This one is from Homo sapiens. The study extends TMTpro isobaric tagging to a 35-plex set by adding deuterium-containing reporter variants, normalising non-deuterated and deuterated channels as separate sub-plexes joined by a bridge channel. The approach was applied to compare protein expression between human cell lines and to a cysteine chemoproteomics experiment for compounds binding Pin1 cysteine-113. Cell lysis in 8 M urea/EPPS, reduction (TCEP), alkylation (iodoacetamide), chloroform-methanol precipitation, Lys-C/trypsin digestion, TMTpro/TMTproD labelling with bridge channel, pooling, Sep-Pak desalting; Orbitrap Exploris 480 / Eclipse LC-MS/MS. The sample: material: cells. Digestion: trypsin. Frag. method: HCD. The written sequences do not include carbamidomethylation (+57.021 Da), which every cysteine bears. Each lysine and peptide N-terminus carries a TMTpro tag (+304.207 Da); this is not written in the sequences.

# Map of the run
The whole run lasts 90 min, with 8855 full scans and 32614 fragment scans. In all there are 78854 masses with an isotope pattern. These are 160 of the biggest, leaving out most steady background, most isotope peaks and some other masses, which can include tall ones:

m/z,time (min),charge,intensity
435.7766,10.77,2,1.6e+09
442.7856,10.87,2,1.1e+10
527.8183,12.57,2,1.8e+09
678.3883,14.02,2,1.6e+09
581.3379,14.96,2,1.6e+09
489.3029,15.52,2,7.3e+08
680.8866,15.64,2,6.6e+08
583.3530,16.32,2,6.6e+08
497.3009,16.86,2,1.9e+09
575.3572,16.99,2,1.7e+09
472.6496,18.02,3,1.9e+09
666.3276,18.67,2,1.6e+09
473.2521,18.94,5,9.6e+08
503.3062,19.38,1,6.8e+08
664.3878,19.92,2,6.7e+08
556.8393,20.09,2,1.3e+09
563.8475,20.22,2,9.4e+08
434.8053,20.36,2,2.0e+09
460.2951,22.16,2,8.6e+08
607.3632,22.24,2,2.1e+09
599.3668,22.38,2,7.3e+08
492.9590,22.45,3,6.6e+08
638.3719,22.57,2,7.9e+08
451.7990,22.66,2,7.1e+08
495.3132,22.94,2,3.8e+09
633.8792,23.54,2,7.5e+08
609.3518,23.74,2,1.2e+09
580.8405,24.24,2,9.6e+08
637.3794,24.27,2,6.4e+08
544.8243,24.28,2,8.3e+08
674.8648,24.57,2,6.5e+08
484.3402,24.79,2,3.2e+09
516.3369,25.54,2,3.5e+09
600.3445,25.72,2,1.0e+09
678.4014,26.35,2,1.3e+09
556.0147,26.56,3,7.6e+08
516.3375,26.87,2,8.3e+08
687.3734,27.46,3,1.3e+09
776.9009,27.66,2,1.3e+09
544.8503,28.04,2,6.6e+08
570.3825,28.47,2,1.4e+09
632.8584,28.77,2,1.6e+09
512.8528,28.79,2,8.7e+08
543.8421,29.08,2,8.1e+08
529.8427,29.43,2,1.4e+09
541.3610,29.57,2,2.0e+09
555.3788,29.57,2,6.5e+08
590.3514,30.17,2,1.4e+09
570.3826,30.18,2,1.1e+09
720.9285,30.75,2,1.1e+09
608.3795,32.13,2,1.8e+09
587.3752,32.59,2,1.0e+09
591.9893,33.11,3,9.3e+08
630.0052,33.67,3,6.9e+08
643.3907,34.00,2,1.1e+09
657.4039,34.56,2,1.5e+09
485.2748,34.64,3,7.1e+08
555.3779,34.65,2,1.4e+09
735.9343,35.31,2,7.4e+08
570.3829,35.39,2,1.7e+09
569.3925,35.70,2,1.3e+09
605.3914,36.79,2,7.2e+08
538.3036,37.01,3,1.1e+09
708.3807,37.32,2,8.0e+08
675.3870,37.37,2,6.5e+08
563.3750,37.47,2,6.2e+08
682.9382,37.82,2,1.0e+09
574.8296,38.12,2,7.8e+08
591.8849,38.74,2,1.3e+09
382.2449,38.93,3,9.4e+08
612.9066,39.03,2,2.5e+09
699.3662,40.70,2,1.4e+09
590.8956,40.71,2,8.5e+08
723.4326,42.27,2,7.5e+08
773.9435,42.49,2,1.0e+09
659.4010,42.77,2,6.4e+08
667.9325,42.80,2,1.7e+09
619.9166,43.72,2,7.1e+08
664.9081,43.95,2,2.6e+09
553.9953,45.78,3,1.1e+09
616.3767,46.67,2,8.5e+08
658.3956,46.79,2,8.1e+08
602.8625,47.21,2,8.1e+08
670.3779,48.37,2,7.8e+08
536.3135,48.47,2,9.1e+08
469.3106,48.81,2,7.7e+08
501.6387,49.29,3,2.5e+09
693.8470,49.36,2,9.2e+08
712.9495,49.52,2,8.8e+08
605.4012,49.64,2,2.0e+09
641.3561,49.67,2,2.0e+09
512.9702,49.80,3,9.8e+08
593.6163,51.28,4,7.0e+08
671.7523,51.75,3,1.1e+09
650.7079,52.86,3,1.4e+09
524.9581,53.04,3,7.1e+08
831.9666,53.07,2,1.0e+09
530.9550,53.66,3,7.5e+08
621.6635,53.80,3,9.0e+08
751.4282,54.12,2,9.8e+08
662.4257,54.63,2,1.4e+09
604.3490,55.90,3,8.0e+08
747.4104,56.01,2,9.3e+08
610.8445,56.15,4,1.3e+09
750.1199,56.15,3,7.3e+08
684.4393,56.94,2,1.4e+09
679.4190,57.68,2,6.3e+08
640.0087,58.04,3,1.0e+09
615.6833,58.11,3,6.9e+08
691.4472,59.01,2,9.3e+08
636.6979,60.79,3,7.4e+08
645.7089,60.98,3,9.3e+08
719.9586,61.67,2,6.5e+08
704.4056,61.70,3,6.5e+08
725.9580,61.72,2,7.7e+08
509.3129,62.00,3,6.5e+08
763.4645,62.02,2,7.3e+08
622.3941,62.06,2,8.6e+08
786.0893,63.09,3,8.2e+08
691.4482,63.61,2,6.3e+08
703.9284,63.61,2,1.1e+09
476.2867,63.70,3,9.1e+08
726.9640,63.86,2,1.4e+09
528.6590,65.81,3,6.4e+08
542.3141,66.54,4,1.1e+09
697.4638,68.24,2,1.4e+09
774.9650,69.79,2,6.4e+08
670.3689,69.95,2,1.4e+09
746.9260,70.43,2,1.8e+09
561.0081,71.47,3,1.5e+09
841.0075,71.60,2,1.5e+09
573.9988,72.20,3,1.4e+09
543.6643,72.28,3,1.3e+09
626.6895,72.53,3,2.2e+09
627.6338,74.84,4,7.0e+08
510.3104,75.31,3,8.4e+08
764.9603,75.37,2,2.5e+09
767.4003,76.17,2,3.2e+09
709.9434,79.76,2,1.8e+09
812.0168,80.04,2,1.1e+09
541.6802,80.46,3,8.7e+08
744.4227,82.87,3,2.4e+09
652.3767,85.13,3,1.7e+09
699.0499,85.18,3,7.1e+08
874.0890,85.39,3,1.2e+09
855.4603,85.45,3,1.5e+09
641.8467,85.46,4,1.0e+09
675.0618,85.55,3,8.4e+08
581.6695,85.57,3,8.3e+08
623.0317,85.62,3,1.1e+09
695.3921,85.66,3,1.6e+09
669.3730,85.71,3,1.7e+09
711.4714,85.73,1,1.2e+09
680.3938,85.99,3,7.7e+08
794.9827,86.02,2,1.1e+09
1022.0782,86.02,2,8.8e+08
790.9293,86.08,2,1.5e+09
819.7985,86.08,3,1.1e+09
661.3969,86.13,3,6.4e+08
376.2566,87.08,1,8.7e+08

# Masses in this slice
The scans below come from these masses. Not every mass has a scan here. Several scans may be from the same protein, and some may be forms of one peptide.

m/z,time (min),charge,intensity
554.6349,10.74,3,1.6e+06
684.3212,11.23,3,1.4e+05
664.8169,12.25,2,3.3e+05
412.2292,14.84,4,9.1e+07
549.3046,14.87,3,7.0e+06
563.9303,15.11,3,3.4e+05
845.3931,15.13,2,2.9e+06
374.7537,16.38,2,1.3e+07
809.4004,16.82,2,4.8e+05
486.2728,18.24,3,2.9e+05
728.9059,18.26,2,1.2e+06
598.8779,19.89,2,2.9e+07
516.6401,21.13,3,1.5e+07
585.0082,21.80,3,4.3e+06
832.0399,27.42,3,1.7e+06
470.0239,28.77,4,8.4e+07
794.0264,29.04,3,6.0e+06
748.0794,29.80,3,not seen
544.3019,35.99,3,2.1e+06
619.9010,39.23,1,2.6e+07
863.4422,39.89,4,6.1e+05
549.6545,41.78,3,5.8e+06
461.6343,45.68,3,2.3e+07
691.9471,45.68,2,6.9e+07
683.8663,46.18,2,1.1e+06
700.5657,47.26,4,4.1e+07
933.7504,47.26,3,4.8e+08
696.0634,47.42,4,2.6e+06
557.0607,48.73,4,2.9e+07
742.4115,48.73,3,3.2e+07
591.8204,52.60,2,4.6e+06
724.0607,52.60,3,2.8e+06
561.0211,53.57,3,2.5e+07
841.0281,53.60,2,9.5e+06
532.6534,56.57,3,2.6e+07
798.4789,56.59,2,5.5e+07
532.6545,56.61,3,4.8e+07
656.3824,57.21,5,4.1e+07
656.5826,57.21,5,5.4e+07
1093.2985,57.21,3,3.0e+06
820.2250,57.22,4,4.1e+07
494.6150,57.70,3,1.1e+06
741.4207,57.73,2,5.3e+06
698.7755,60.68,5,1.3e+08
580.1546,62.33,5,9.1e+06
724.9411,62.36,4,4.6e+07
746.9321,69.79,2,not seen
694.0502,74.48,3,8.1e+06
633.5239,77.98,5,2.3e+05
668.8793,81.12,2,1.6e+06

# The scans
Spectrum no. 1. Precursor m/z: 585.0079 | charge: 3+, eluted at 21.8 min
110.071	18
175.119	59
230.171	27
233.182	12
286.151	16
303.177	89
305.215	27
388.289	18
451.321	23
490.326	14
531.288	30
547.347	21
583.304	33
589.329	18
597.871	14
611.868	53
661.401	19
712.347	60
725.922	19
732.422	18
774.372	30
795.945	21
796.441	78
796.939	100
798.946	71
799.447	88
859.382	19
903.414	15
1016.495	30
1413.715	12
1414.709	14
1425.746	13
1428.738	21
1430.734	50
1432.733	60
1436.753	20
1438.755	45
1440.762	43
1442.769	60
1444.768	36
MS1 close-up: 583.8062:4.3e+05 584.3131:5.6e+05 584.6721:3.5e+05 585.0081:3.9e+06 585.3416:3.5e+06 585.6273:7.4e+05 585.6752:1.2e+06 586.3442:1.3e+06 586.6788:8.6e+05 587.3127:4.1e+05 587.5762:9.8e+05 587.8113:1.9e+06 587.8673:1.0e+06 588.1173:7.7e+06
Top candidate: KLENEVEQR
Probability correct: 99%
Competing matches: n/a
From: Nucleoprotein TPR (TPR, P12270)
Annotation:
y1 175.119
y2-NH3 286.151
y2 303.177
intact tag 305.215
b3^2+ 490.326
y4 531.288
b4^2+ 547.347
b5^2+ 611.868
b6^2+ 661.401
b7^2+ 725.922
y6 774.372
y7 903.414
y8 1016.495

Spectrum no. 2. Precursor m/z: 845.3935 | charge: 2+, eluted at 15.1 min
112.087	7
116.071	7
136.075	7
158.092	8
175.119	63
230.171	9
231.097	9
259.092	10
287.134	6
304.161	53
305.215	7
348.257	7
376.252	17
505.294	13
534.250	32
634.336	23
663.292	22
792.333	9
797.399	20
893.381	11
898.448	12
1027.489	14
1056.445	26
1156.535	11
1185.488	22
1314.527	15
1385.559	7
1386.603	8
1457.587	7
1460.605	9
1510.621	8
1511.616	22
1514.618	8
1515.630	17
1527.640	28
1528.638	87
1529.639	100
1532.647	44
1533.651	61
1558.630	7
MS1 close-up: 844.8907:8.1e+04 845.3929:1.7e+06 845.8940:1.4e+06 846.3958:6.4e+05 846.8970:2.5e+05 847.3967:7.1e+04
Top candidate: AEEYTEETEER
Probability correct: 99%
Competing matches: n/a
From: Thyroid hormone receptor-associated protein 3 (THRAP3, Q9Y2W1)
Annotation:
imm(R-NH3) 112.087
imm(Y) 136.075
y1-NH3 158.092
y1 175.119
TE internal 231.097
EE internal 259.092
y2-NH3 287.134
y2 304.161
intact tag 305.215
a1 348.257
b1 376.252
b2 505.294
y4 534.250
b3 634.336
y5 663.292
y6 792.333
b4 797.399
y7 893.381
b5 898.448
b6 1027.489
y8 1056.445
b7 1156.535
y9 1185.488
y10 1314.527

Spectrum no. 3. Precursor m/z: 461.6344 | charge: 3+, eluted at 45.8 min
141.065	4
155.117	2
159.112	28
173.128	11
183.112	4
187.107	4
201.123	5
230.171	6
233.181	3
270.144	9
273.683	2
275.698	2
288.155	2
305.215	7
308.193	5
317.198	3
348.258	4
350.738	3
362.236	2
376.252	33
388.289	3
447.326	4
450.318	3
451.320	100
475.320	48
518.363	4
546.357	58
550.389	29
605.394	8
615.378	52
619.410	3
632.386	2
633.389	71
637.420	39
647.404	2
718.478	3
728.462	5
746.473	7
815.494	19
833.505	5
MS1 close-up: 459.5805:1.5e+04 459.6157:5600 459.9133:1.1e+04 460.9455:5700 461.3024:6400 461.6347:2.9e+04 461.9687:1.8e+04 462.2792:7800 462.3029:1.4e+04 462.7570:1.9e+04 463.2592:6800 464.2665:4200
Top candidate: AVASLSVK
Probability correct: 99%
Competing matches: n/a
From: Nucleoprotein TPR (TPR, P12270)
Annotation:
SV-CO internal 159.112
SL-CO internal 173.128
SL-H2O internal 183.112
SV internal 187.107
SL internal 201.123
SLS-H2O internal 270.144
y2^2+ 275.698
SLS internal 288.155
intact tag 305.215
a1 348.258
b1 376.252
a2 447.326
y1 451.320
b2 475.320
a3 518.363
b3 546.357
y2 550.389
a4 605.394
b4-H2O 615.378
y3-H2O 619.410
b4 633.389
y3 637.420
a5 718.478
b5-H2O 728.462
b5 746.473
b6-H2O 815.494
b6 833.505

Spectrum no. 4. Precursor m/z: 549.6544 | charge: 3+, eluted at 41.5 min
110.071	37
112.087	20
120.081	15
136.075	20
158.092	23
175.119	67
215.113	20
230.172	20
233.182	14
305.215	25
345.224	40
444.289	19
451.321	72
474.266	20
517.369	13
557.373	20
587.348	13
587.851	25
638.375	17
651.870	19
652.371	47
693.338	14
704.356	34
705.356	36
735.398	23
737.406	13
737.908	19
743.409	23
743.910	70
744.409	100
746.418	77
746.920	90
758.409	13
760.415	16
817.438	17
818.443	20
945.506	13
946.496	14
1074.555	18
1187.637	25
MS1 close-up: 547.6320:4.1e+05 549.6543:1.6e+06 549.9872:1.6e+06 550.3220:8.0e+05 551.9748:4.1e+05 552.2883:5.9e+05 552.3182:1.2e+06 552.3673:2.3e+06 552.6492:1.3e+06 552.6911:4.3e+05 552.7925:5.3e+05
Top candidate: RIQQLTEEIGR
Probability correct: 99%
Competing matches: n/a
From: Nucleoprotein TPR (TPR, P12270)
Annotation:
imm(R-NH3) 112.087
y1-NH3 158.092
y1 175.119
y2-NH3 215.113
intact tag 305.215
y3 345.224
y4 474.266
b2-NH3 557.373
b7^2+ 587.348
b8^2+ 651.870
y6 704.356
y7 817.438
y8 945.506

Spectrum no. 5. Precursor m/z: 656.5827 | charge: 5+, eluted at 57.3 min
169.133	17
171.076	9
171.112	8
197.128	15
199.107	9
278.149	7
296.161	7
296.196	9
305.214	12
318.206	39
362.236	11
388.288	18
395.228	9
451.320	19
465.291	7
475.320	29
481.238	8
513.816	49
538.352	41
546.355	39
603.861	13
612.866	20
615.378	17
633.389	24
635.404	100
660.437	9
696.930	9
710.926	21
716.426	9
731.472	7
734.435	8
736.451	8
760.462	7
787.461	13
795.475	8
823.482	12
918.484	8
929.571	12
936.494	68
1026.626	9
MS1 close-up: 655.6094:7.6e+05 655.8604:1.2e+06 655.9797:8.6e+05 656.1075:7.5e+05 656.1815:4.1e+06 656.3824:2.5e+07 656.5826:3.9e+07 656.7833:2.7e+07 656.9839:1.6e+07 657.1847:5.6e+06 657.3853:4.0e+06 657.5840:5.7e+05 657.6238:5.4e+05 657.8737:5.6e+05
Top candidate: GIASTSDPPTANIKPTPVVSTPSK with an M+1 precursor
Probability correct: 90%
Competing matches: n/a
From: Nucleoprotein TPR (TPR, P12270)
Annotation:
PV-CO internal 169.133
PT-CO internal 171.112
PV internal 197.128
PT internal 199.107
PPT-H2O internal 278.149
PPT internal 296.161
PVV internal 296.196
intact tag 305.214
y3^2+ 318.206
b1 362.236
PTPV internal 395.228
y1 451.320
b2 475.320
PPTAN internal 481.238
y2 538.352
b3 546.355
b4-H2O 615.378
b4 633.389
y3 635.404
NIK internal 660.437
b5-H2O 716.426
ANIK internal 731.472
b5 734.435
y4 736.451
y5 823.482
b7-H2O 918.484
PTANIK internal 929.571
b7 936.494

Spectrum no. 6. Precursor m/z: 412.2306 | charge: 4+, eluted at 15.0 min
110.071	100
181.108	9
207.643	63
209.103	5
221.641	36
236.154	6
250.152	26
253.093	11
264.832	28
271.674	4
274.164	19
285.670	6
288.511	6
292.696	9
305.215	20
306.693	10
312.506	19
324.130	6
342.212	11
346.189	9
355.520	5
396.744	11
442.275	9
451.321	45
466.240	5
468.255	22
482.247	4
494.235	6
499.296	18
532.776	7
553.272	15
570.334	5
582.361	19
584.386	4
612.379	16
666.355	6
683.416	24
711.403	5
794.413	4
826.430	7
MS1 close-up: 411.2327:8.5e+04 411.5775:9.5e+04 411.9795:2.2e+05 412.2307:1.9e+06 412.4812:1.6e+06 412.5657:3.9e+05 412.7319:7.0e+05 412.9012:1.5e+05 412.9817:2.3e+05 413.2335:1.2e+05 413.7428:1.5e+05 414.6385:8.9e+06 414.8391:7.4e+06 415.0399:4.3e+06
Top candidate: HGLAHDEMK
Probability correct: 99%
Competing matches: n/a
From: Thyroid hormone receptor-associated protein 3 (THRAP3, Q9Y2W1)
Annotation:
imm(H) 110.071
AH-CO internal 181.108
AH internal 209.103
b1^2+ 221.641
b2^2+ 250.152
HD internal 253.093
b5^3+ 274.164
intact tag 305.215
b3^2+ 306.693
b6^3+ 312.506
AHD internal 324.130
b4^2+ 342.212
b7^3+ 355.520
b1 442.275
y1 451.321
b6^2+ 468.255
y5^2+ 482.247
b2 499.296
b7^2+ 532.776
y2 582.361
a3 584.386
b3 612.379
b4 683.416
y3 711.403
y4 826.430

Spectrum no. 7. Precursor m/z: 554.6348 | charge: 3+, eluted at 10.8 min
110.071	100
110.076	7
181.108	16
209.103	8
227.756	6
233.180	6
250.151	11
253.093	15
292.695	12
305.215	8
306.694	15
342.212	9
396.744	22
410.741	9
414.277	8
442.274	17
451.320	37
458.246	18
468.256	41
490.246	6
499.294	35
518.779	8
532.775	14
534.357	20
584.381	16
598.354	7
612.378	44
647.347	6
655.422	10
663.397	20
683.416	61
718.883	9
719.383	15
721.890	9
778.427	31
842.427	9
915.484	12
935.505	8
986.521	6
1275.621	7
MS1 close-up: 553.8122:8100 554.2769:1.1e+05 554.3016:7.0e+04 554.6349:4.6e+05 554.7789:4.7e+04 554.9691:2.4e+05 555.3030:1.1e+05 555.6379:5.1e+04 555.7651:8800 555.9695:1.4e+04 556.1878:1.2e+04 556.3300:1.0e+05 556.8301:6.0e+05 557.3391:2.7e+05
Relative to scan 6, this peptide measures about 15.99 Da heavier. Recurring here: scan 6's b2^2+, b3, b3^2+, b4, b4^2+, b6^2+, b7^2+ and y1. Moved by the same mass, divided by the ion's charge: that scan's y2 to 598.354, y4 to 842.427, y5^2+ to 490.246.
Top candidate: HGLAHDEM[+15.9949]K
Probability correct: 99%
Competing matches: n/a
From: Thyroid hormone receptor-associated protein 3 (THRAP3, Q9Y2W1)
Annotation:
imm(H) 110.071
AH-CO internal 181.108
AH internal 209.103
b2^2+ 250.151
HD internal 253.093
intact tag 305.215
b3^2+ 306.694
b4^2+ 342.212
b5^2+ 410.741
a1 414.277
b1 442.274
y1 451.320
y5-CH4SO^2+ 458.246
b6^2+ 468.256
y5^2+ 490.246
b2 499.294
b7^2+ 532.775
y2-CH4SO 534.357
a3 584.381
y2 598.354
b3 612.378
a4 655.422
y3-CH4SO 663.397
b4 683.416
y4-CH4SO 778.427
y4 842.427
y5-CH4SO 915.484
b6 935.505
y6-CH4SO 986.521

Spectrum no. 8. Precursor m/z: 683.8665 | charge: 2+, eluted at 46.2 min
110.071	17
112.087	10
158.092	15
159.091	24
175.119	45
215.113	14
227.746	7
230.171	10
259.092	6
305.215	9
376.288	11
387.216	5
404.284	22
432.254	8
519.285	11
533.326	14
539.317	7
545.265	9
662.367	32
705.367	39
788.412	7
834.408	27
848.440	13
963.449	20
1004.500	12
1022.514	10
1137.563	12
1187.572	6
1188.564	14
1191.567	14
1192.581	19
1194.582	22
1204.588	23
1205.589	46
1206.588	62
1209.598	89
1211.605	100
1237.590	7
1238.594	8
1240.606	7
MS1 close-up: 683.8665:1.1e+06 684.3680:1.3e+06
Top candidate: VEEWSSLGR
Probability correct: 99%
Competing matches: n/a
From: Paired box protein Pax-9 (PAX9, P55771)
Annotation:
imm(R-NH3) 112.087
y1-NH3 158.092
imm(W) 159.091
y1 175.119
y2-NH3 215.113
intact tag 305.215
a1 376.288
b1 404.284
y4 432.254
y5 519.285
b2 533.326
b3 662.367
y6 705.367
y7 834.408
b4 848.440
y8 963.449
b6-H2O 1004.500
b6 1022.514

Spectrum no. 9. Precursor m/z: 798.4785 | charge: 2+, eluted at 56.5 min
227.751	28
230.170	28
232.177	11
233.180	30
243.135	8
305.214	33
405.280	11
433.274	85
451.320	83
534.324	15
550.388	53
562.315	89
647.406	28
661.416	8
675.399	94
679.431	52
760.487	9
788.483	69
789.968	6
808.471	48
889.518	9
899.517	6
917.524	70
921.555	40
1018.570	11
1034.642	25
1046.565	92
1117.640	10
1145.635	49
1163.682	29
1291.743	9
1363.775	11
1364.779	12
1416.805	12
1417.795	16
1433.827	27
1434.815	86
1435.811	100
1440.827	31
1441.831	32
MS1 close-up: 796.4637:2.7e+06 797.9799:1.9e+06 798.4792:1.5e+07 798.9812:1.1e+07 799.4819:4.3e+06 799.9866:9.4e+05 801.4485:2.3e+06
Top candidate: QELLEEVK
Probability correct: 99%
Competing matches: n/a
From: Vasodilator-stimulated phosphoprotein (VASP, P50552)
Annotation:
EL internal 243.135
intact tag 305.214
a1 405.280
b1 433.274
y1 451.320
a2 534.324
y2 550.388
b2 562.315
a3 647.406
y3-H2O 661.416
b3 675.399
y3 679.431
a4 760.487
b4 788.483
precursor-NH3^2+ 789.968
y4 808.471
b5-H2O 899.517
b5 917.524
y5 921.555
a6 1018.570
y6 1034.642
b6 1046.565
a7 1117.640
b7 1145.635
y7 1163.682

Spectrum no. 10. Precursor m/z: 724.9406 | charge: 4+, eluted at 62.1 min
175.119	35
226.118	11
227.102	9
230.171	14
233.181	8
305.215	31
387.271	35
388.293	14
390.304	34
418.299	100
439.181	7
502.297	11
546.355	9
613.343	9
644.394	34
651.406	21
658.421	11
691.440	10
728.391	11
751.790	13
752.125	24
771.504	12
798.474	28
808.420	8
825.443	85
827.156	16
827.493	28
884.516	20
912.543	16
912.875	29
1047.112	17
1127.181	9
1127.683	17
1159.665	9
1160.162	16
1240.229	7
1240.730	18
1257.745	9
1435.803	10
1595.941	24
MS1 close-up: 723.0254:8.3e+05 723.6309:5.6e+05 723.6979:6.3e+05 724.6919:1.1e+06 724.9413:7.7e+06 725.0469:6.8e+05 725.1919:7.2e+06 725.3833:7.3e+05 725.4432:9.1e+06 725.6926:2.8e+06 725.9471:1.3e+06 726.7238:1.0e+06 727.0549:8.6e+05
Top candidate: IPEPQKPQLKPPEDIVR
Probability correct: 99%
Competing matches: n/a
From: Tight junction protein 1 (TJP1, Q07157)
Annotation:
y1 175.119
PQ internal 226.118
PE internal 227.102
intact tag 305.215
y3 387.271
a1 390.304
b1 418.299
PPED internal 439.181
y4 502.297
b3 644.394
b6^2+ 651.406
PQK internal 658.421
b10^3+ 691.440
y6 728.391
y14^3+ 751.790
y14^3+ isotope 752.125
KPQL internal 771.504
y11^2+ 798.474
y7-NH3 808.420
y7 825.443
y16^3+ 827.156
y16^3+ isotope 827.493
PEPQK internal 884.516
y14^2+ 1127.181
y14^2+ isotope 1127.683
y16^2+ 1240.229
y8-NH3 1240.730
y8 1257.745
y11 1595.941

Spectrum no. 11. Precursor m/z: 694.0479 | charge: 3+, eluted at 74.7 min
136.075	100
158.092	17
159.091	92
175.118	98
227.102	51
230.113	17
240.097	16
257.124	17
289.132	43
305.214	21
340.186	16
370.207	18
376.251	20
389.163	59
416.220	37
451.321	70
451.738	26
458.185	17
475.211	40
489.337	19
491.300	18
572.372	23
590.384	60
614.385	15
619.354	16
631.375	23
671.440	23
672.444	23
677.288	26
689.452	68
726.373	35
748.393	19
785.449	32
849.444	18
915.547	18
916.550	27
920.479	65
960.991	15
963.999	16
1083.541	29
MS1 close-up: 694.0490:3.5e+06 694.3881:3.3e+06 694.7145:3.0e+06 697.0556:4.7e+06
Top candidate: WQETAYVLGNYK
Probability correct: 99%
Competing matches: n/a
From: RING finger protein unkempt homolog (UNK, Q9C0B0)
Annotation:
imm(Y) 136.075
imm(W) 159.091
intact tag 305.214
y1 451.321
b1 491.300
y2 614.385
b2 619.354
b3 748.393
y4 785.449
b4 849.444
b5 920.479
b6 1083.541

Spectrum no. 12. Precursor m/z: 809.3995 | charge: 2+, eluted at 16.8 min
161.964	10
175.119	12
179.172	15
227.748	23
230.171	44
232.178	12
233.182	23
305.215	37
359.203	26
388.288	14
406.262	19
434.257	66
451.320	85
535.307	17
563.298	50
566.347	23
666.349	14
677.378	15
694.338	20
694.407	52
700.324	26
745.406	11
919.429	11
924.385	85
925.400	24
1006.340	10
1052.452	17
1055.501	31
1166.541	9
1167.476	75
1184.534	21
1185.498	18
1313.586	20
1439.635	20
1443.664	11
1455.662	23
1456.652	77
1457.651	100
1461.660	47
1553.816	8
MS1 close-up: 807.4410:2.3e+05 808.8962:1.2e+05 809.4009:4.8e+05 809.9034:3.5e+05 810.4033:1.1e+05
Top candidate: EEMDDQDK
Probability correct: 99%
Competing matches: n/a
From: Thyroid hormone receptor-associated protein 3 (THRAP3, Q9Y2W1)
Annotation:
intact tag 305.215
a1 406.262
b1 434.257
y1 451.320
a2 535.307
b2 563.298
y2 566.347
a3 666.349
y3-NH3 677.378
b3 694.338
y3 694.407
b5 924.385
b6 1052.452
y6 1055.501
y7-H2O 1166.541
b7 1167.476
y7 1184.534

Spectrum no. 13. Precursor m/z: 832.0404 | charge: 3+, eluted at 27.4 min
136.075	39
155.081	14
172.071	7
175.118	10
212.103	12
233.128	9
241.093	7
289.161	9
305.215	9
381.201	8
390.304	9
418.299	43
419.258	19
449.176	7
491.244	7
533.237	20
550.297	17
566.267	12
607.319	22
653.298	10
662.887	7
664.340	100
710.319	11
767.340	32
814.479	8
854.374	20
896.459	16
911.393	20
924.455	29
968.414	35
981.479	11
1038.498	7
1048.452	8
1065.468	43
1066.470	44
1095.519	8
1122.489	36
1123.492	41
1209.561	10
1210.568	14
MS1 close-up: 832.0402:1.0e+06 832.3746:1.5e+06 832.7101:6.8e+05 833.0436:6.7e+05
Top candidate: NMGGPYGGGNYGPGGSGGSGGYGGR
Probability correct: 99%
Competing matches: n/a
From: Heterogeneous nuclear ribonucleoproteins A2/B1 (HNRNPA2B1, P22626)
Annotation:
imm(Y) 136.075
GP internal 155.081
GN internal 172.071
y1 175.118
GGP internal 212.103
y3 289.161
intact tag 305.215
b1 419.258
y13^2+ 533.237
b2 550.297
y6 566.267
b3 607.319
y7 653.298
b4 664.340
y8 710.319
y9 767.340
y10 854.374
a6 896.459
y11 911.393
b6 924.455
y12 968.414
b7 981.479
b8 1038.498
y13 1065.468
y13 isotope 1066.470
b9 1095.519
y14 1122.489
y14 isotope 1123.492
b10 1209.561
b10 isotope 1210.568

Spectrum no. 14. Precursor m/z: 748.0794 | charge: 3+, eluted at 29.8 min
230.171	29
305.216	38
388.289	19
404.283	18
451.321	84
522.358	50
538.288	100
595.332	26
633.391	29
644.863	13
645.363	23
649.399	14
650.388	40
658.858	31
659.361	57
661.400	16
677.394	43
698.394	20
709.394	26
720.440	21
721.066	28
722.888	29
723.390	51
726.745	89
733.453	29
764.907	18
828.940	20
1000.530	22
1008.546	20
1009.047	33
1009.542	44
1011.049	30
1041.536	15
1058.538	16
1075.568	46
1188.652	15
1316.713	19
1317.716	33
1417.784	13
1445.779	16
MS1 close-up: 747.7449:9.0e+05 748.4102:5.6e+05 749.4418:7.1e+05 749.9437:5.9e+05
Top candidate: ERLEQDLQQM[+15.9949]QAK with an M+1 precursor
Probability correct: 99%
Competing matches: n/a
From: Nucleoprotein TPR (TPR, P12270)
Annotation:
intact tag 305.216
y1 451.321
y2 522.358
b6^2+ 538.288
y3-NH3 633.391
b8^2+ 658.858
b8^2+ isotope 659.361
b9^2+ 722.888
b9^2+ isotope 723.390
y4-CH4SO 733.453
b6-NH3 1058.538
b6 1075.568
b7 1188.652
b8 1316.713
b8 isotope 1317.716

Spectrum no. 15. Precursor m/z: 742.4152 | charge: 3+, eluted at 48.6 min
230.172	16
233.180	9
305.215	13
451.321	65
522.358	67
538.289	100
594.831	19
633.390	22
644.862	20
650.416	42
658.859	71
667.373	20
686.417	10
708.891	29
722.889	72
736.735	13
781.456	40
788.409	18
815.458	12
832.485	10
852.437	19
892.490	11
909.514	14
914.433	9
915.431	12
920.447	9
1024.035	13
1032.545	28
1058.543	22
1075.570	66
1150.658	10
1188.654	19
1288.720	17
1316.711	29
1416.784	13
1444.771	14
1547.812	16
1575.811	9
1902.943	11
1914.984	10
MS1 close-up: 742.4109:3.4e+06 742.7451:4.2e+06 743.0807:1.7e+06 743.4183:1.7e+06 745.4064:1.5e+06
Top candidate: ERLEQDLQQMQAK
Probability correct: 99%
Competing matches: n/a
From: Nucleoprotein TPR (TPR, P12270)
Annotation:
intact tag 305.215
y1 451.321
y2 522.358
b6^2+ 538.289
b7^2+ 594.831
y3-NH3 633.390
y3 650.416
b8^2+ 658.859
b3-NH3 686.417
b9^2+ 722.889
precursor-NH3^3+ 736.735
y4 781.456
b10^2+ 788.409
b4-NH3 815.458
b4 832.485
b11^2+ 852.437
y5-NH3 892.490
y5 909.514
b6-NH3 1058.543
b6 1075.570
y7 1150.658
b7 1188.654
a8 1288.720
b8 1316.711
a9 1416.784
b9 1444.771
a10 1547.812
b10 1575.811

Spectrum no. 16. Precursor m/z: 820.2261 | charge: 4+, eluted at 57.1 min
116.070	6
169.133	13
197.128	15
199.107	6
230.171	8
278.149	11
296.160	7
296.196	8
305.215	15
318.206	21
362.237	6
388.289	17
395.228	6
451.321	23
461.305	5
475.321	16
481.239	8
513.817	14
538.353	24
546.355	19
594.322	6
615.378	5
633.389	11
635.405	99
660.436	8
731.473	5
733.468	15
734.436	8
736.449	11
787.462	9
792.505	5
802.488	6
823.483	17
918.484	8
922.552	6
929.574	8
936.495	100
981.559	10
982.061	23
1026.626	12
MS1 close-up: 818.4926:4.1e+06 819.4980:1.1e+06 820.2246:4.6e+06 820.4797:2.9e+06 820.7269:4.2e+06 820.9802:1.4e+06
Top candidate: GIASTSDPPTANIKPTPVVSTPSK
Probability correct: 99%
Competing matches: n/a
From: Nucleoprotein TPR (TPR, P12270)
Annotation:
PV-CO internal 169.133
PV internal 197.128
PT internal 199.107
PPT-H2O internal 278.149
PPT internal 296.160
PVV internal 296.196
intact tag 305.215
y3^2+ 318.206
b1 362.237
PTPV internal 395.228
y1 451.321
b2 475.321
PPTAN internal 481.239
y2 538.353
b3 546.355
PPTANI internal 594.322
b4-H2O 615.378
b4 633.389
y3 635.405
NIK internal 660.436
ANIK internal 731.473
b5 734.436
y4 736.449
y5 823.483
b7-H2O 918.484
y6 922.552
PTANIK internal 929.574
b7 936.495
b14^2+ 981.559
b14^2+ isotope 982.061

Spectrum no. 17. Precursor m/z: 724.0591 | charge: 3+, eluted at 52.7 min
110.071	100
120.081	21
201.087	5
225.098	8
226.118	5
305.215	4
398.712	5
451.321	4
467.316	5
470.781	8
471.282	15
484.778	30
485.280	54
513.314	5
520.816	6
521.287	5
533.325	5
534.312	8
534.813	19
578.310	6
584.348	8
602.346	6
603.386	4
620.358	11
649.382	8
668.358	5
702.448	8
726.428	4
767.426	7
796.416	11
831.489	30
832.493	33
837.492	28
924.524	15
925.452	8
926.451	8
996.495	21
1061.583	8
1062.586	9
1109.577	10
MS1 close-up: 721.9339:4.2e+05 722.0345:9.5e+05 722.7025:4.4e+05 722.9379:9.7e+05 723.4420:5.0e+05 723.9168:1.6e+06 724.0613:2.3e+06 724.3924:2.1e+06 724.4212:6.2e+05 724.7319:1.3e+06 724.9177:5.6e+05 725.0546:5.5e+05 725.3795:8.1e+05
Top candidate: TDGFAEAIHSPQVAGVPR[+14.0157]
Probability correct: 80%
Competing matches: n/a
From: Nucleoprotein TPR (TPR, P12270), if the peptide is right
Annotation:
imm(H) 110.071
imm(F) 120.081
AE internal 201.087
HS internal 225.098
PQ internal 226.118
intact tag 305.215
y5 513.314
b2 521.287
b3 578.310
b5 796.416
y8 837.492
y9 924.524
b6 925.452
b6 isotope 926.451
b7 996.495
y10 1061.583
y10 isotope 1062.586
b8 1109.577

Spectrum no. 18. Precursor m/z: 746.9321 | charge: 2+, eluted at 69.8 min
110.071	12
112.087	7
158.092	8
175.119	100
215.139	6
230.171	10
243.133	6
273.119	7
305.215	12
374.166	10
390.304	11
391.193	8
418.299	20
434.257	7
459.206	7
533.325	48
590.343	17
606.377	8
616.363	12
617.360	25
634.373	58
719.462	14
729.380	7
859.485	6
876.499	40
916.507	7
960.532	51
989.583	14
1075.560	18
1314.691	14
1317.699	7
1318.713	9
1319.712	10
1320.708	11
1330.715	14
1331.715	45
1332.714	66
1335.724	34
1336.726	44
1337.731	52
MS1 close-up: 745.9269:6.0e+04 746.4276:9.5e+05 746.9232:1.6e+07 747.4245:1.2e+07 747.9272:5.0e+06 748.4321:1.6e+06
Top candidate: IDTIEIITDR
Probability correct: 99%
Competing matches: n/a
From: Heterogeneous nuclear ribonucleoproteins A2/B1 (HNRNPA2B1, P22626)
Annotation:
imm(R-NH3) 112.087
y1-NH3 158.092
y1 175.119
TI internal 215.139
IE internal 243.133
y2-NH3 273.119
intact tag 305.215
y3-NH3 374.166
a1 390.304
y3 391.193
b1 418.299
DTIE internal 459.206
b2 533.325
a3 606.377
b3-H2O 616.363
y5 617.360
b3 634.373
y6-NH3 729.380
y7 859.485
b5 876.499
y8 960.532
b6 989.583
y9 1075.560

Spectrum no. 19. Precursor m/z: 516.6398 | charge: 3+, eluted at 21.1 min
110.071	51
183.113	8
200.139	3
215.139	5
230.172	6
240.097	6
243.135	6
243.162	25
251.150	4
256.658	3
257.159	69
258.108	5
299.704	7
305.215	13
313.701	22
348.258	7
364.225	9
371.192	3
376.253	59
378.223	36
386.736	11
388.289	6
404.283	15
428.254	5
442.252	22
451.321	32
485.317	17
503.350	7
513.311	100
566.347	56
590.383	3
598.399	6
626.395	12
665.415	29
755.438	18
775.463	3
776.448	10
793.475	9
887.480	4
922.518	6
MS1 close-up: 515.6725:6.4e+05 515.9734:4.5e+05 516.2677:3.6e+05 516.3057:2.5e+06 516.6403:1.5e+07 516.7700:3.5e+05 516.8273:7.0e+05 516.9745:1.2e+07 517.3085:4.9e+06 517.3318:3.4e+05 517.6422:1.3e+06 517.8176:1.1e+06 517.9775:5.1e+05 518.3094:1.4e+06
Top candidate: AHLEQVDK
Probability correct: 99%
Competing matches: n/a
From: RING finger protein unkempt homolog (UNK, Q9C0B0)
Annotation:
imm(H) 110.071
LE-CO internal 215.139
EQ-H2O internal 240.097
LE internal 243.135
HL internal 251.150
b2^2+ 257.159
EQ internal 258.108
intact tag 305.215
b3^2+ 313.701
a1 348.258
LEQ internal 371.192
b1 376.253
b4^2+ 378.223
b5^2+ 442.252
y1 451.321
a2 485.317
b2 513.311
y2 566.347
a3 598.399
b3 626.395
y3 665.415
b4 755.438
y4-H2O 775.463
y4-NH3 776.448
y4 793.475
y5 922.518

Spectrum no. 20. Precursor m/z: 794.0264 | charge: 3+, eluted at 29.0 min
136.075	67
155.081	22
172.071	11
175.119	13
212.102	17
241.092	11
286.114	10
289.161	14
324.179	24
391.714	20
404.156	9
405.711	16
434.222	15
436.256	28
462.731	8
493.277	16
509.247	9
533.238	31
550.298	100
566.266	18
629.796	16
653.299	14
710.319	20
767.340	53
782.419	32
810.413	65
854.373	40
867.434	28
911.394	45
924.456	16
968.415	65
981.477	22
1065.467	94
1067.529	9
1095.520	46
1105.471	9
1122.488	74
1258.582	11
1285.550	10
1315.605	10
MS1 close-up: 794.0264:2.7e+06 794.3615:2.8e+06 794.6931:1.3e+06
Relative to scan 13, this peptide measures about 114.04 Da lighter. Shared peaks include that scan's y8, y9, y10, y11, y12, y13, y13^2+ and y14. Moved by the same mass: scan 13's b2 to 436.256 (b1 here), b3 to 493.277 (b2 here), b4 to 550.298 (b3 here), b6 to 810.413 (b5 here), b7 to 867.434 (b6 here).
Top candidate: MGGPYGGGNYGPGGSGGSGGYGGR
Probability correct: 99%
Competing matches: n/a
From: Heterogeneous nuclear ribonucleoproteins A2/B1 (HNRNPA2B1, P22626)
Annotation:
imm(Y) 136.075
GP internal 155.081
GN internal 172.071
y1 175.119
GGP internal 212.102
GGGN internal 286.114
y3 289.161
b1 436.256
b2 493.277
y5 509.247
y13^2+ 533.238
b3 550.298
y6 566.266
y7 653.299
y8 710.319
y9 767.340
a5 782.419
b5 810.413
y10 854.373
b6 867.434
y11 911.394
b7 924.456
y12 968.415
b8 981.477
y13 1065.467
a9 1067.529
b9 1095.520
y14-NH3 1105.471
y14 1122.488
b10 1258.582
y15 1285.550
b11 1315.605

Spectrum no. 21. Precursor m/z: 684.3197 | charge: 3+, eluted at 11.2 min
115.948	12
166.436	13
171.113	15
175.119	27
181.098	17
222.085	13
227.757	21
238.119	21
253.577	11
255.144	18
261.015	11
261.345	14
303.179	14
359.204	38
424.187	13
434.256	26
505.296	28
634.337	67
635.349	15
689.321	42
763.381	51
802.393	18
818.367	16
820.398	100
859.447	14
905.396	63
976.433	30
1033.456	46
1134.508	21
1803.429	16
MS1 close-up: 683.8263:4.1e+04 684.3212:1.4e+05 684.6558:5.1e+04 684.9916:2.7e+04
Top candidate: EAEEGPTGASESQDSPR
Probability correct: 99%
Competing matches: n/a
From: SH3 and PX domain-containing protein 2A (SH3PXD2A, Q5TCZ1)
Annotation:
y1 175.119
y2-NH3 255.144
y3 359.204
b1 434.256
b2 505.296
b3 634.337
y6 689.321
b4 763.381
b5-H2O 802.393
y7 818.367
b5 820.398
y8 905.396
y9 976.433
y10 1033.456
y11 1134.508

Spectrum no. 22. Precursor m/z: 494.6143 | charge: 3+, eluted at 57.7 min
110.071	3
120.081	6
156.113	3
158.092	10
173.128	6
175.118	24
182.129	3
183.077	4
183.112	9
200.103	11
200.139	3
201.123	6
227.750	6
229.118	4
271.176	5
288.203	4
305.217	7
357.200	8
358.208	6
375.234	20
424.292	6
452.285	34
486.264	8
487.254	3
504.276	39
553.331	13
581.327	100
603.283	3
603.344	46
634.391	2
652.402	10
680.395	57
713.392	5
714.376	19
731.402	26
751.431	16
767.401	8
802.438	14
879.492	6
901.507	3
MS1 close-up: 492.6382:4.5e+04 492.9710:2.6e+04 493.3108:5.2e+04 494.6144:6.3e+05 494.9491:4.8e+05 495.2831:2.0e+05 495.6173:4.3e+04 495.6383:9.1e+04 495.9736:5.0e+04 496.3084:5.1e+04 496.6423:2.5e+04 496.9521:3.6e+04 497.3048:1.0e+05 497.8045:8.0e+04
Top candidate: FEVAQVESLR
Probability correct: 99%
Competing matches: n/a
From: Nucleoprotein TPR (TPR, P12270)
Annotation:
imm(F) 120.081
y1-NH3 158.092
SL-CO internal 173.128
y1 175.118
SL-H2O internal 183.112
AQ internal 200.103
SL internal 201.123
EV internal 229.118
y2-NH3 271.176
y2 288.203
y6-H2O^2+ 357.200
y3-NH3 358.208
y3 375.234
a1 424.292
b1 452.285
y4-H2O 486.264
y4-NH3 487.254
y4 504.276
a2 553.331
b2 581.327
y5 603.344
a3 652.402
b3 680.395
y6-H2O 713.392
y6-NH3 714.376
y6 731.402
b4 751.431
y7 802.438
b5 879.492
y8 901.507

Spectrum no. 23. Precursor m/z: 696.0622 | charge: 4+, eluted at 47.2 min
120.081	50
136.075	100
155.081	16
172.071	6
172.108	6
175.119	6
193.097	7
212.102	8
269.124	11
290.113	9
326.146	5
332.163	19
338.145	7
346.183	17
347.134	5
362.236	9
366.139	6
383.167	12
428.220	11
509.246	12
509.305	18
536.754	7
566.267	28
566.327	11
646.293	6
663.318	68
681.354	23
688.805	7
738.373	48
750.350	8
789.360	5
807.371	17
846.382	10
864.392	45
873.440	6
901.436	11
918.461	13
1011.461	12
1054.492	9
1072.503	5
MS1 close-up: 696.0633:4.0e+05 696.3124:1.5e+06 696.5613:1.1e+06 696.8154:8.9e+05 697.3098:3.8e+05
Top candidate: not identified

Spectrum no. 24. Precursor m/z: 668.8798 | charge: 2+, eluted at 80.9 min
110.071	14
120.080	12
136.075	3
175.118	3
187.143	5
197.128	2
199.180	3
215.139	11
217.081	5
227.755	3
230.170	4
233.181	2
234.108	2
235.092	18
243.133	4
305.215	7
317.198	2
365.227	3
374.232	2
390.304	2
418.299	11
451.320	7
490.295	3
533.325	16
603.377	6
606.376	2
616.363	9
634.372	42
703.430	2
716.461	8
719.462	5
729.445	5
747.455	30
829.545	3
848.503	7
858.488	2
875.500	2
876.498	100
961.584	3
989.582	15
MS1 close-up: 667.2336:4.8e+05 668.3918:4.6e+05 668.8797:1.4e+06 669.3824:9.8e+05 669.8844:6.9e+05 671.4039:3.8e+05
Relative to scan 18, the neutral mass is about 156.10 Da lighter. The peaks in common include scan 18's b1, b2, b3, b5 and b6. Shifted by that mass: scan 18's y3 to 235.092 (y2 here).
Top candidate: IDTIEIITD
Probability correct: 99%
Competing matches: n/a
From: Heterogeneous nuclear ribonucleoproteins A2/B1 (HNRNPA2B1, P22626)
Annotation:
TI-CO internal 187.143
TI-H2O internal 197.128
TI internal 215.139
y2-H2O 217.081
y2 235.092
IE internal 243.133
intact tag 305.215
a1 390.304
b1 418.299
b2 533.325
a3 606.376
b3-H2O 616.363
b3 634.372
a4 719.462
b4-H2O 729.445
b4 747.455
a5 848.503
b5-H2O 858.488
b5 876.498
a6 961.584
b6 989.582

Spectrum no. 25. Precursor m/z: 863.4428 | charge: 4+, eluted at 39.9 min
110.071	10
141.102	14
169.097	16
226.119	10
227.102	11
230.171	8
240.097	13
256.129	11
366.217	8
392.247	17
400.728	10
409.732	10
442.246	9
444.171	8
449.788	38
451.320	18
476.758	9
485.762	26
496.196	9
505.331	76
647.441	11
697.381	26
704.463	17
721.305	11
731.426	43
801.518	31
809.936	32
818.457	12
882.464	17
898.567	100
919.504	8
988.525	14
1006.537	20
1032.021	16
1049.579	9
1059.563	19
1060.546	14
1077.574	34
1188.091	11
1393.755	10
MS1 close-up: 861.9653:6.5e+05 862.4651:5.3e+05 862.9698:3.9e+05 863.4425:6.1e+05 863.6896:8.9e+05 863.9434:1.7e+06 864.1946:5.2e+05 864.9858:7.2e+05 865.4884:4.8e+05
Top candidate: SLPESTSAPASGPSDGSPQPCTHPPGPVK
Probability correct: 99%
Competing matches: n/a
From: NF-kappa-B inhibitor epsilon (NFKBIE, O00221)
Annotation:
imm(H) 110.071
AP-CO internal 141.102
AP internal 169.097
PQ internal 226.119
PE internal 227.102
SAP internal 256.129
b1 392.247
PSDGS internal 444.171
y6^2+ 449.788
y1 451.320
PCTH internal 496.196
b2 505.331
y3 647.441
y10^2+ 697.381
y4 704.463
PQPCTH internal 721.305
b4 731.426
y5 801.518
y12^2+ 809.936
b5 818.457
y6 898.567
b6 919.504
b7-H2O 988.525
b7 1006.537
a8 1049.579
b8-H2O 1059.563
b8 1077.574
y10 1393.755

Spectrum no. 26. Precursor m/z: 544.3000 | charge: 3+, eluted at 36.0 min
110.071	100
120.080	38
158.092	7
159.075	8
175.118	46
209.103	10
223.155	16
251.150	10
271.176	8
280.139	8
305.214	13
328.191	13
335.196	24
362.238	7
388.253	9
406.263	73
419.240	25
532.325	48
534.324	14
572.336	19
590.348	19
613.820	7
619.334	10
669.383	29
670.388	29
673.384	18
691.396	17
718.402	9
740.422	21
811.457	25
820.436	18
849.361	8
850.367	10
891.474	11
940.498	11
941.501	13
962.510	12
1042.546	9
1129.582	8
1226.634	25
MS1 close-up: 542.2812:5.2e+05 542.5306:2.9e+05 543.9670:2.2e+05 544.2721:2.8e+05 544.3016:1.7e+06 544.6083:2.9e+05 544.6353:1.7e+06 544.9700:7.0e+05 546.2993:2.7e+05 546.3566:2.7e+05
Top candidate: TPSTEAAHIMLR
Probability correct: 99%
Competing matches: n/a
From: Tight junction protein 1 (TJP1, Q07157)
Annotation:
imm(H) 110.071
y1-NH3 158.092
y1 175.118
AH internal 209.103
HI-CO internal 223.155
HI internal 251.150
y2-NH3 271.176
AAH internal 280.139
intact tag 305.214
y5^2+ 335.196
b1 406.263
y3 419.240
y4 532.325
b3-H2O 572.336
b3 590.348
y5 669.383
b4-H2O 673.384
b4 691.396
y6 740.422
y7 811.457
b5 820.436
b6 891.474
y8 940.498
y8 isotope 941.501
b7 962.510

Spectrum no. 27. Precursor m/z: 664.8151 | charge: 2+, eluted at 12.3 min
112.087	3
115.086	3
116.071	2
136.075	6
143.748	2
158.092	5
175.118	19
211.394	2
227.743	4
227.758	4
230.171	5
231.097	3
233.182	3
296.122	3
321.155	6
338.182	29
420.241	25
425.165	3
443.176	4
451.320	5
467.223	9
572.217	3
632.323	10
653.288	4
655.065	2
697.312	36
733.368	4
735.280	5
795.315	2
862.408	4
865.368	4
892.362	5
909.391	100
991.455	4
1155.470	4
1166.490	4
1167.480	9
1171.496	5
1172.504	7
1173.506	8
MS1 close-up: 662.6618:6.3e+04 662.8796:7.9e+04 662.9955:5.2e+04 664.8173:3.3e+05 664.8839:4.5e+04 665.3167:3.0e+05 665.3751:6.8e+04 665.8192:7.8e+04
Top candidate: DPDTEEYR
Probability correct: 99%
Competing matches: n/a
From: Nucleoprotein TPR (TPR, P12270)
Annotation:
imm(R-NH3) 112.087
imm(Y) 136.075
y1-NH3 158.092
y1 175.118
TE internal 231.097
y2-NH3 321.155
y2 338.182
b1 420.241
PDTE internal 443.176
y3 467.223
PDTEE internal 572.217
b3 632.323
y5 697.312
b4 733.368
PDTEEY internal 735.280
y6-NH3 795.315
b5 862.408
y7-NH3 892.362
y7 909.391
b6 991.455

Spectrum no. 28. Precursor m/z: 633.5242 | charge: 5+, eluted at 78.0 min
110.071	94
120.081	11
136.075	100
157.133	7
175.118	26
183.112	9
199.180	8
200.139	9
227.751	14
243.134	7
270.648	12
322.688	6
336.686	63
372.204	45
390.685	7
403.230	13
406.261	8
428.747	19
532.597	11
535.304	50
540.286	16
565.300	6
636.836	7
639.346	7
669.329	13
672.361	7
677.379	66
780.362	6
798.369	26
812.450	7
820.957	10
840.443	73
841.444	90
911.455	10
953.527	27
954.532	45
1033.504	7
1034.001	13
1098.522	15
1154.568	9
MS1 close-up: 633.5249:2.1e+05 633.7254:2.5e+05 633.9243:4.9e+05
Top candidate: TEHALLEGFNIRESTSYIEEHIDR
Probability correct: 99%
Competing matches: n/a
From: Vacuolar protein sorting-associated protein 33B (VPS33B, Q9H267)
Annotation:
imm(H) 110.071
imm(F) 120.081
imm(Y) 136.075
y1 175.118
LE internal 243.134
y4^2+ 270.648
b3^2+ 336.686
b4^2+ 372.204
y6-H2O^2+ 390.685
y3 403.230
b1 406.261
b5^2+ 428.747
b2 535.304
y4 540.286
y5 669.329
b3 672.361
y6-H2O 780.362
y6 798.369
y7 911.455
y17^2+ 1033.504
y17^2+ isotope 1034.001
y19^2+ 1154.568

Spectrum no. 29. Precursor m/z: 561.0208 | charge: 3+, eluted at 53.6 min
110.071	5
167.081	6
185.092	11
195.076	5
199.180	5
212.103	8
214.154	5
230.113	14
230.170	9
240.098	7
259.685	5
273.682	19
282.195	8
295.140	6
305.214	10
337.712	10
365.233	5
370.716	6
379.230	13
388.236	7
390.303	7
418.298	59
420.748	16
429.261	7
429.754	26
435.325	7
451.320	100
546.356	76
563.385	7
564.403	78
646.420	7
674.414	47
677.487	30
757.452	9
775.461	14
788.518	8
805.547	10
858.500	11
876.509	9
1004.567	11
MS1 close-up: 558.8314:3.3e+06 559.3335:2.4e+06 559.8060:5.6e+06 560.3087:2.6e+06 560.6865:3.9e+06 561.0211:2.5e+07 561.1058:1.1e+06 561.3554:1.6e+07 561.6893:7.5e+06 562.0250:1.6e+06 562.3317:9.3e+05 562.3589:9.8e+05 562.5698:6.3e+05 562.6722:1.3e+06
Top candidate: LQQTTQLIK
Probability correct: 99%
Competing matches: n/a
From: Gamma-taxilin (TXLNG, Q9NUQ3)
Annotation:
QT-H2O internal 212.103
QT internal 230.113
intact tag 305.214
a1 390.303
b1 418.298
y1 451.320
b2 546.356
y2 564.403
a3 646.420
b3 674.414
y3 677.487
b4-H2O 757.452
b4 775.461
y4-NH3 788.518
y4 805.547
b5-H2O 858.500
b5 876.509
b6 1004.567

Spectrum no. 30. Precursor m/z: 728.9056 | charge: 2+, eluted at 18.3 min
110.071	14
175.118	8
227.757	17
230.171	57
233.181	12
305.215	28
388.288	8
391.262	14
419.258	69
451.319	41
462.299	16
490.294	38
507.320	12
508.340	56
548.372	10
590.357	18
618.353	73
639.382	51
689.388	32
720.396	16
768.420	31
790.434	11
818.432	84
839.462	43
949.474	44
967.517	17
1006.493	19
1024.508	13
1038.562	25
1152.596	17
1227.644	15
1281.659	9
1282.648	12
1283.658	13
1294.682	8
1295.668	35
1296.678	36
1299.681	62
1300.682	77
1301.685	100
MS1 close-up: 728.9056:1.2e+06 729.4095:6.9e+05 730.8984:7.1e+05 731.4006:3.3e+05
Top candidate: NAQAEMGK
Probability correct: 99%
Competing matches: n/a
From: SH3 and PX domain-containing protein 2A (SH3PXD2A, Q5TCZ1)
Annotation:
intact tag 305.215
a1 391.262
b1 419.258
y1 451.319
a2 462.299
b2 490.294
y2 508.340
a3 590.357
b3 618.353
y3 639.382
b4 689.388
precursor-NH3^2+ 720.396
y4 768.420
a5 790.434
b5 818.432
y5 839.462
b6 949.474
y6 967.517
b7 1006.493
y7 1038.562

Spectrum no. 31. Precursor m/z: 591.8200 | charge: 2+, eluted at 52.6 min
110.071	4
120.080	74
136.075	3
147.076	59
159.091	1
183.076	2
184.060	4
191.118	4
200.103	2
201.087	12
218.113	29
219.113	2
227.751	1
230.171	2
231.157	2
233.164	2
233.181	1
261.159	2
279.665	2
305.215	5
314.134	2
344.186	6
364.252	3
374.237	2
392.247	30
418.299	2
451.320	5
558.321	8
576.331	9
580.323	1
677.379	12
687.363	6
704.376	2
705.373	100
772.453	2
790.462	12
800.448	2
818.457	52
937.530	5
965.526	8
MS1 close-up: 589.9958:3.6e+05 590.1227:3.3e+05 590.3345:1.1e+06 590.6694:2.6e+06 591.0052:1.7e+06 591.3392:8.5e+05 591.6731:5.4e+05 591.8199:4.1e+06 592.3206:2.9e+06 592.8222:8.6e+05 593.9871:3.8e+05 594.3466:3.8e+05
Top candidate: SPSELFAQ
Probability correct: 99%
Competing matches: n/a
From: Thyroid hormone receptor-associated protein 3 (THRAP3, Q9Y2W1)
Annotation:
imm(F) 120.080
y1 147.076
FA-CO internal 191.118
y2-H2O 200.103
y2-NH3 201.087
y2 218.113
FA internal 219.113
LF-CO internal 233.164
LF internal 261.159
intact tag 305.215
PSE internal 314.134
a1 364.252
b1 392.247
b3-H2O 558.321
b3 576.331
a4 677.379
b4-H2O 687.363
b4 705.373
a5 790.462
b5-H2O 800.448
b5 818.457
a6 937.530
b6 965.526

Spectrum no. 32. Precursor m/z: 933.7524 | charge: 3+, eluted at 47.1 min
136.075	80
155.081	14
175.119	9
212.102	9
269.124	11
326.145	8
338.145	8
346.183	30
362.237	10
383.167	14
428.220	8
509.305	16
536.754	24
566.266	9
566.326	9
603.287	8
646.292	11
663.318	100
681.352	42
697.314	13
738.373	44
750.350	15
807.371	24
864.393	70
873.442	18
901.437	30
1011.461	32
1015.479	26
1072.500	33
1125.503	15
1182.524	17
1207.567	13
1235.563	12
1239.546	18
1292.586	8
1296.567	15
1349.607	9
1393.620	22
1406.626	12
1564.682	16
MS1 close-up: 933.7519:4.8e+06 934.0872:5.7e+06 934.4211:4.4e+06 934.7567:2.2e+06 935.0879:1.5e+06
Top candidate: GFGDGYNGYGGGPGGGNFGGSPGYGGGR
Probability correct: 99%
Competing matches: n/a
From: Heterogeneous nuclear ribonucleoproteins A2/B1 (HNRNPA2B1, P22626)
Annotation:
imm(Y) 136.075
GP internal 155.081
y1 175.119
GGP internal 212.102
GGGP internal 269.124
y4 346.183
b1 362.237
PGGGN internal 383.167
b2 509.305
y6 566.266
b3 566.326
y7-NH3 646.292
y7 663.318
b4 681.352
y16^2+ 697.314
b5 738.373
y8 750.350
y9 807.371
y10 864.393
a6 873.442
b6 901.437
y11 1011.461
b7 1015.479
b8 1072.500
y12 1125.503
y13 1182.524
a9 1207.567
b9 1235.563
y14 1239.546
b10 1292.586
y15 1296.567
b11 1349.607
y16 1393.620
b12 1406.626
y19 1564.682

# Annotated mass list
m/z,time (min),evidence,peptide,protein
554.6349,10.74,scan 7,HGLAHDEM[+15.9949]K,THRAP3
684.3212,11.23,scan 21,EAEEGPTGASESQDSPR,SH3PXD2A
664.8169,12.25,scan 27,DPDTEEYR,TPR
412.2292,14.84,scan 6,HGLAHDEMK,THRAP3
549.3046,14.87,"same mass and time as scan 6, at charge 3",HGLAHDEMK,THRAP3
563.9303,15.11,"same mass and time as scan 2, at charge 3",AEEYTEETEER,THRAP3
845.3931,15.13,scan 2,AEEYTEETEER,THRAP3
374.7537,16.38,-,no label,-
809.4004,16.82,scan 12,EEMDDQDK,THRAP3
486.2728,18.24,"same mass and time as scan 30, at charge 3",NAQAEMGK,SH3PXD2A
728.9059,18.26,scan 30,NAQAEMGK,SH3PXD2A
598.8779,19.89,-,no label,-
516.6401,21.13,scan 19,AHLEQVDK,UNK
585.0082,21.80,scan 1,KLENEVEQR,TPR
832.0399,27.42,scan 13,NMGGPYGGGNYGPGGSGGSGGYGGR,HNRNPA2B1
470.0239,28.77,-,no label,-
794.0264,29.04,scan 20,MGGPYGGGNYGPGGSGGSGGYGGR,HNRNPA2B1
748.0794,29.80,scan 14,ERLEQDLQQM[+15.9949]QAK with an M+1 precursor,TPR
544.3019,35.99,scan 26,TPSTEAAHIMLR,TJP1
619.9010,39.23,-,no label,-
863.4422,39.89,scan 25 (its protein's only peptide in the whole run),SLPESTSAPASGPSDGSPQPCTHPPGPVK,NFKBIE (rests on one peptide)
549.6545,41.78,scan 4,RIQQLTEEIGR,TPR
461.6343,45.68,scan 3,AVASLSVK,TPR
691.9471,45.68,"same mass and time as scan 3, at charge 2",AVASLSVK,TPR
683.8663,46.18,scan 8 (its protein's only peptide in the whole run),VEEWSSLGR,PAX9 (rests on one peptide)
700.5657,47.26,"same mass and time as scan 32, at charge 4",GFGDGYNGYGGGPGGGNFGGSPGYGGGR,HNRNPA2B1
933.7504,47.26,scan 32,GFGDGYNGYGGGPGGGNFGGSPGYGGGR,HNRNPA2B1
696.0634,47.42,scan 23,no label,-
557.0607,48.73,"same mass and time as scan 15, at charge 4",ERLEQDLQQMQAK,TPR
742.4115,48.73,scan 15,ERLEQDLQQMQAK,TPR
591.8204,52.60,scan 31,SPSELFAQ,THRAP3
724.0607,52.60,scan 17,TDGFAEAIHSPQVAGVPR[+14.0157] (uncertain),"TPR, if the peptide is right"
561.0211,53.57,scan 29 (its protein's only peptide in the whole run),LQQTTQLIK,TXLNG (rests on one peptide)
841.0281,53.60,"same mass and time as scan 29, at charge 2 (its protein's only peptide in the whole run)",LQQTTQLIK,TXLNG (rests on one peptide)
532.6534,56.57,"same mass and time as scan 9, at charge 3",QELLEEVK,VASP
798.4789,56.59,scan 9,QELLEEVK,VASP
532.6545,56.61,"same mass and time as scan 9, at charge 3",QELLEEVK,VASP
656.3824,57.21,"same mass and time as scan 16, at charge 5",GIASTSDPPTANIKPTPVVSTPSK,TPR
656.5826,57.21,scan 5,GIASTSDPPTANIKPTPVVSTPSK with an M+1 precursor,TPR
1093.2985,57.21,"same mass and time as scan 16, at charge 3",GIASTSDPPTANIKPTPVVSTPSK,TPR
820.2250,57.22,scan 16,GIASTSDPPTANIKPTPVVSTPSK,TPR
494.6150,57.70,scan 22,FEVAQVESLR,TPR
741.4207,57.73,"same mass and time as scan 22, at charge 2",FEVAQVESLR,TPR
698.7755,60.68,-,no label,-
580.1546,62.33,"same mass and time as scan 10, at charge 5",IPEPQKPQLKPPEDIVR,TJP1
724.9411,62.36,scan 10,IPEPQKPQLKPPEDIVR,TJP1
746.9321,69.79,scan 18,IDTIEIITDR,HNRNPA2B1
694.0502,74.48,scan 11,WQETAYVLGNYK,UNK
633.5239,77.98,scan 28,TEHALLEGFNIRESTSYIEEHIDR,VPS33B
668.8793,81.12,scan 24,IDTIEIITD,HNRNPA2B1

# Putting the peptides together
- Scans 1, 3, 4, 5, 14, 15, 16, 22 and 27: 7 peptides of Nucleoprotein TPR (TPR, P12270). These scans cover residues 450-457, 854-862, 1214-1223, 1284-1296, 1348-1355, 1367-1377 and 1657-1680 of its 2363 residues. Scan 17 may belong here too.
- Scans 2, 6, 7, 12 and 31: 4 peptides of Thyroid hormone receptor-associated protein 3 (THRAP3, Q9Y2W1). These scans cover residues 428-435, 622-629, 689-697 and 792-802 of its 955 residues.
- Scans 10 and 26: 2 peptides of Tight junction protein 1 (TJP1, Q07157). These scans cover residues 976-987 and 1326-1342 of its 1748 residues.
- Scans 11 and 19: 2 peptides of RING finger protein unkempt homolog (UNK, Q9C0B0). These scans cover residues 206-217 and 752-759 of its 810 residues.
- Scans 13, 18, 20, 24 and 32: 5 peptides of Heterogeneous nuclear ribonucleoproteins A2/B1 (HNRNPA2B1, P22626). These scans cover residues 138-147, 239-266 and 326-350 of its 353 residues.
- Scans 21 and 30: 2 peptides of SH3 and PX domain-containing protein 2A (SH3PXD2A, Q5TCZ1). These scans cover residues 533-549 and 676-683 of its 1133 residues.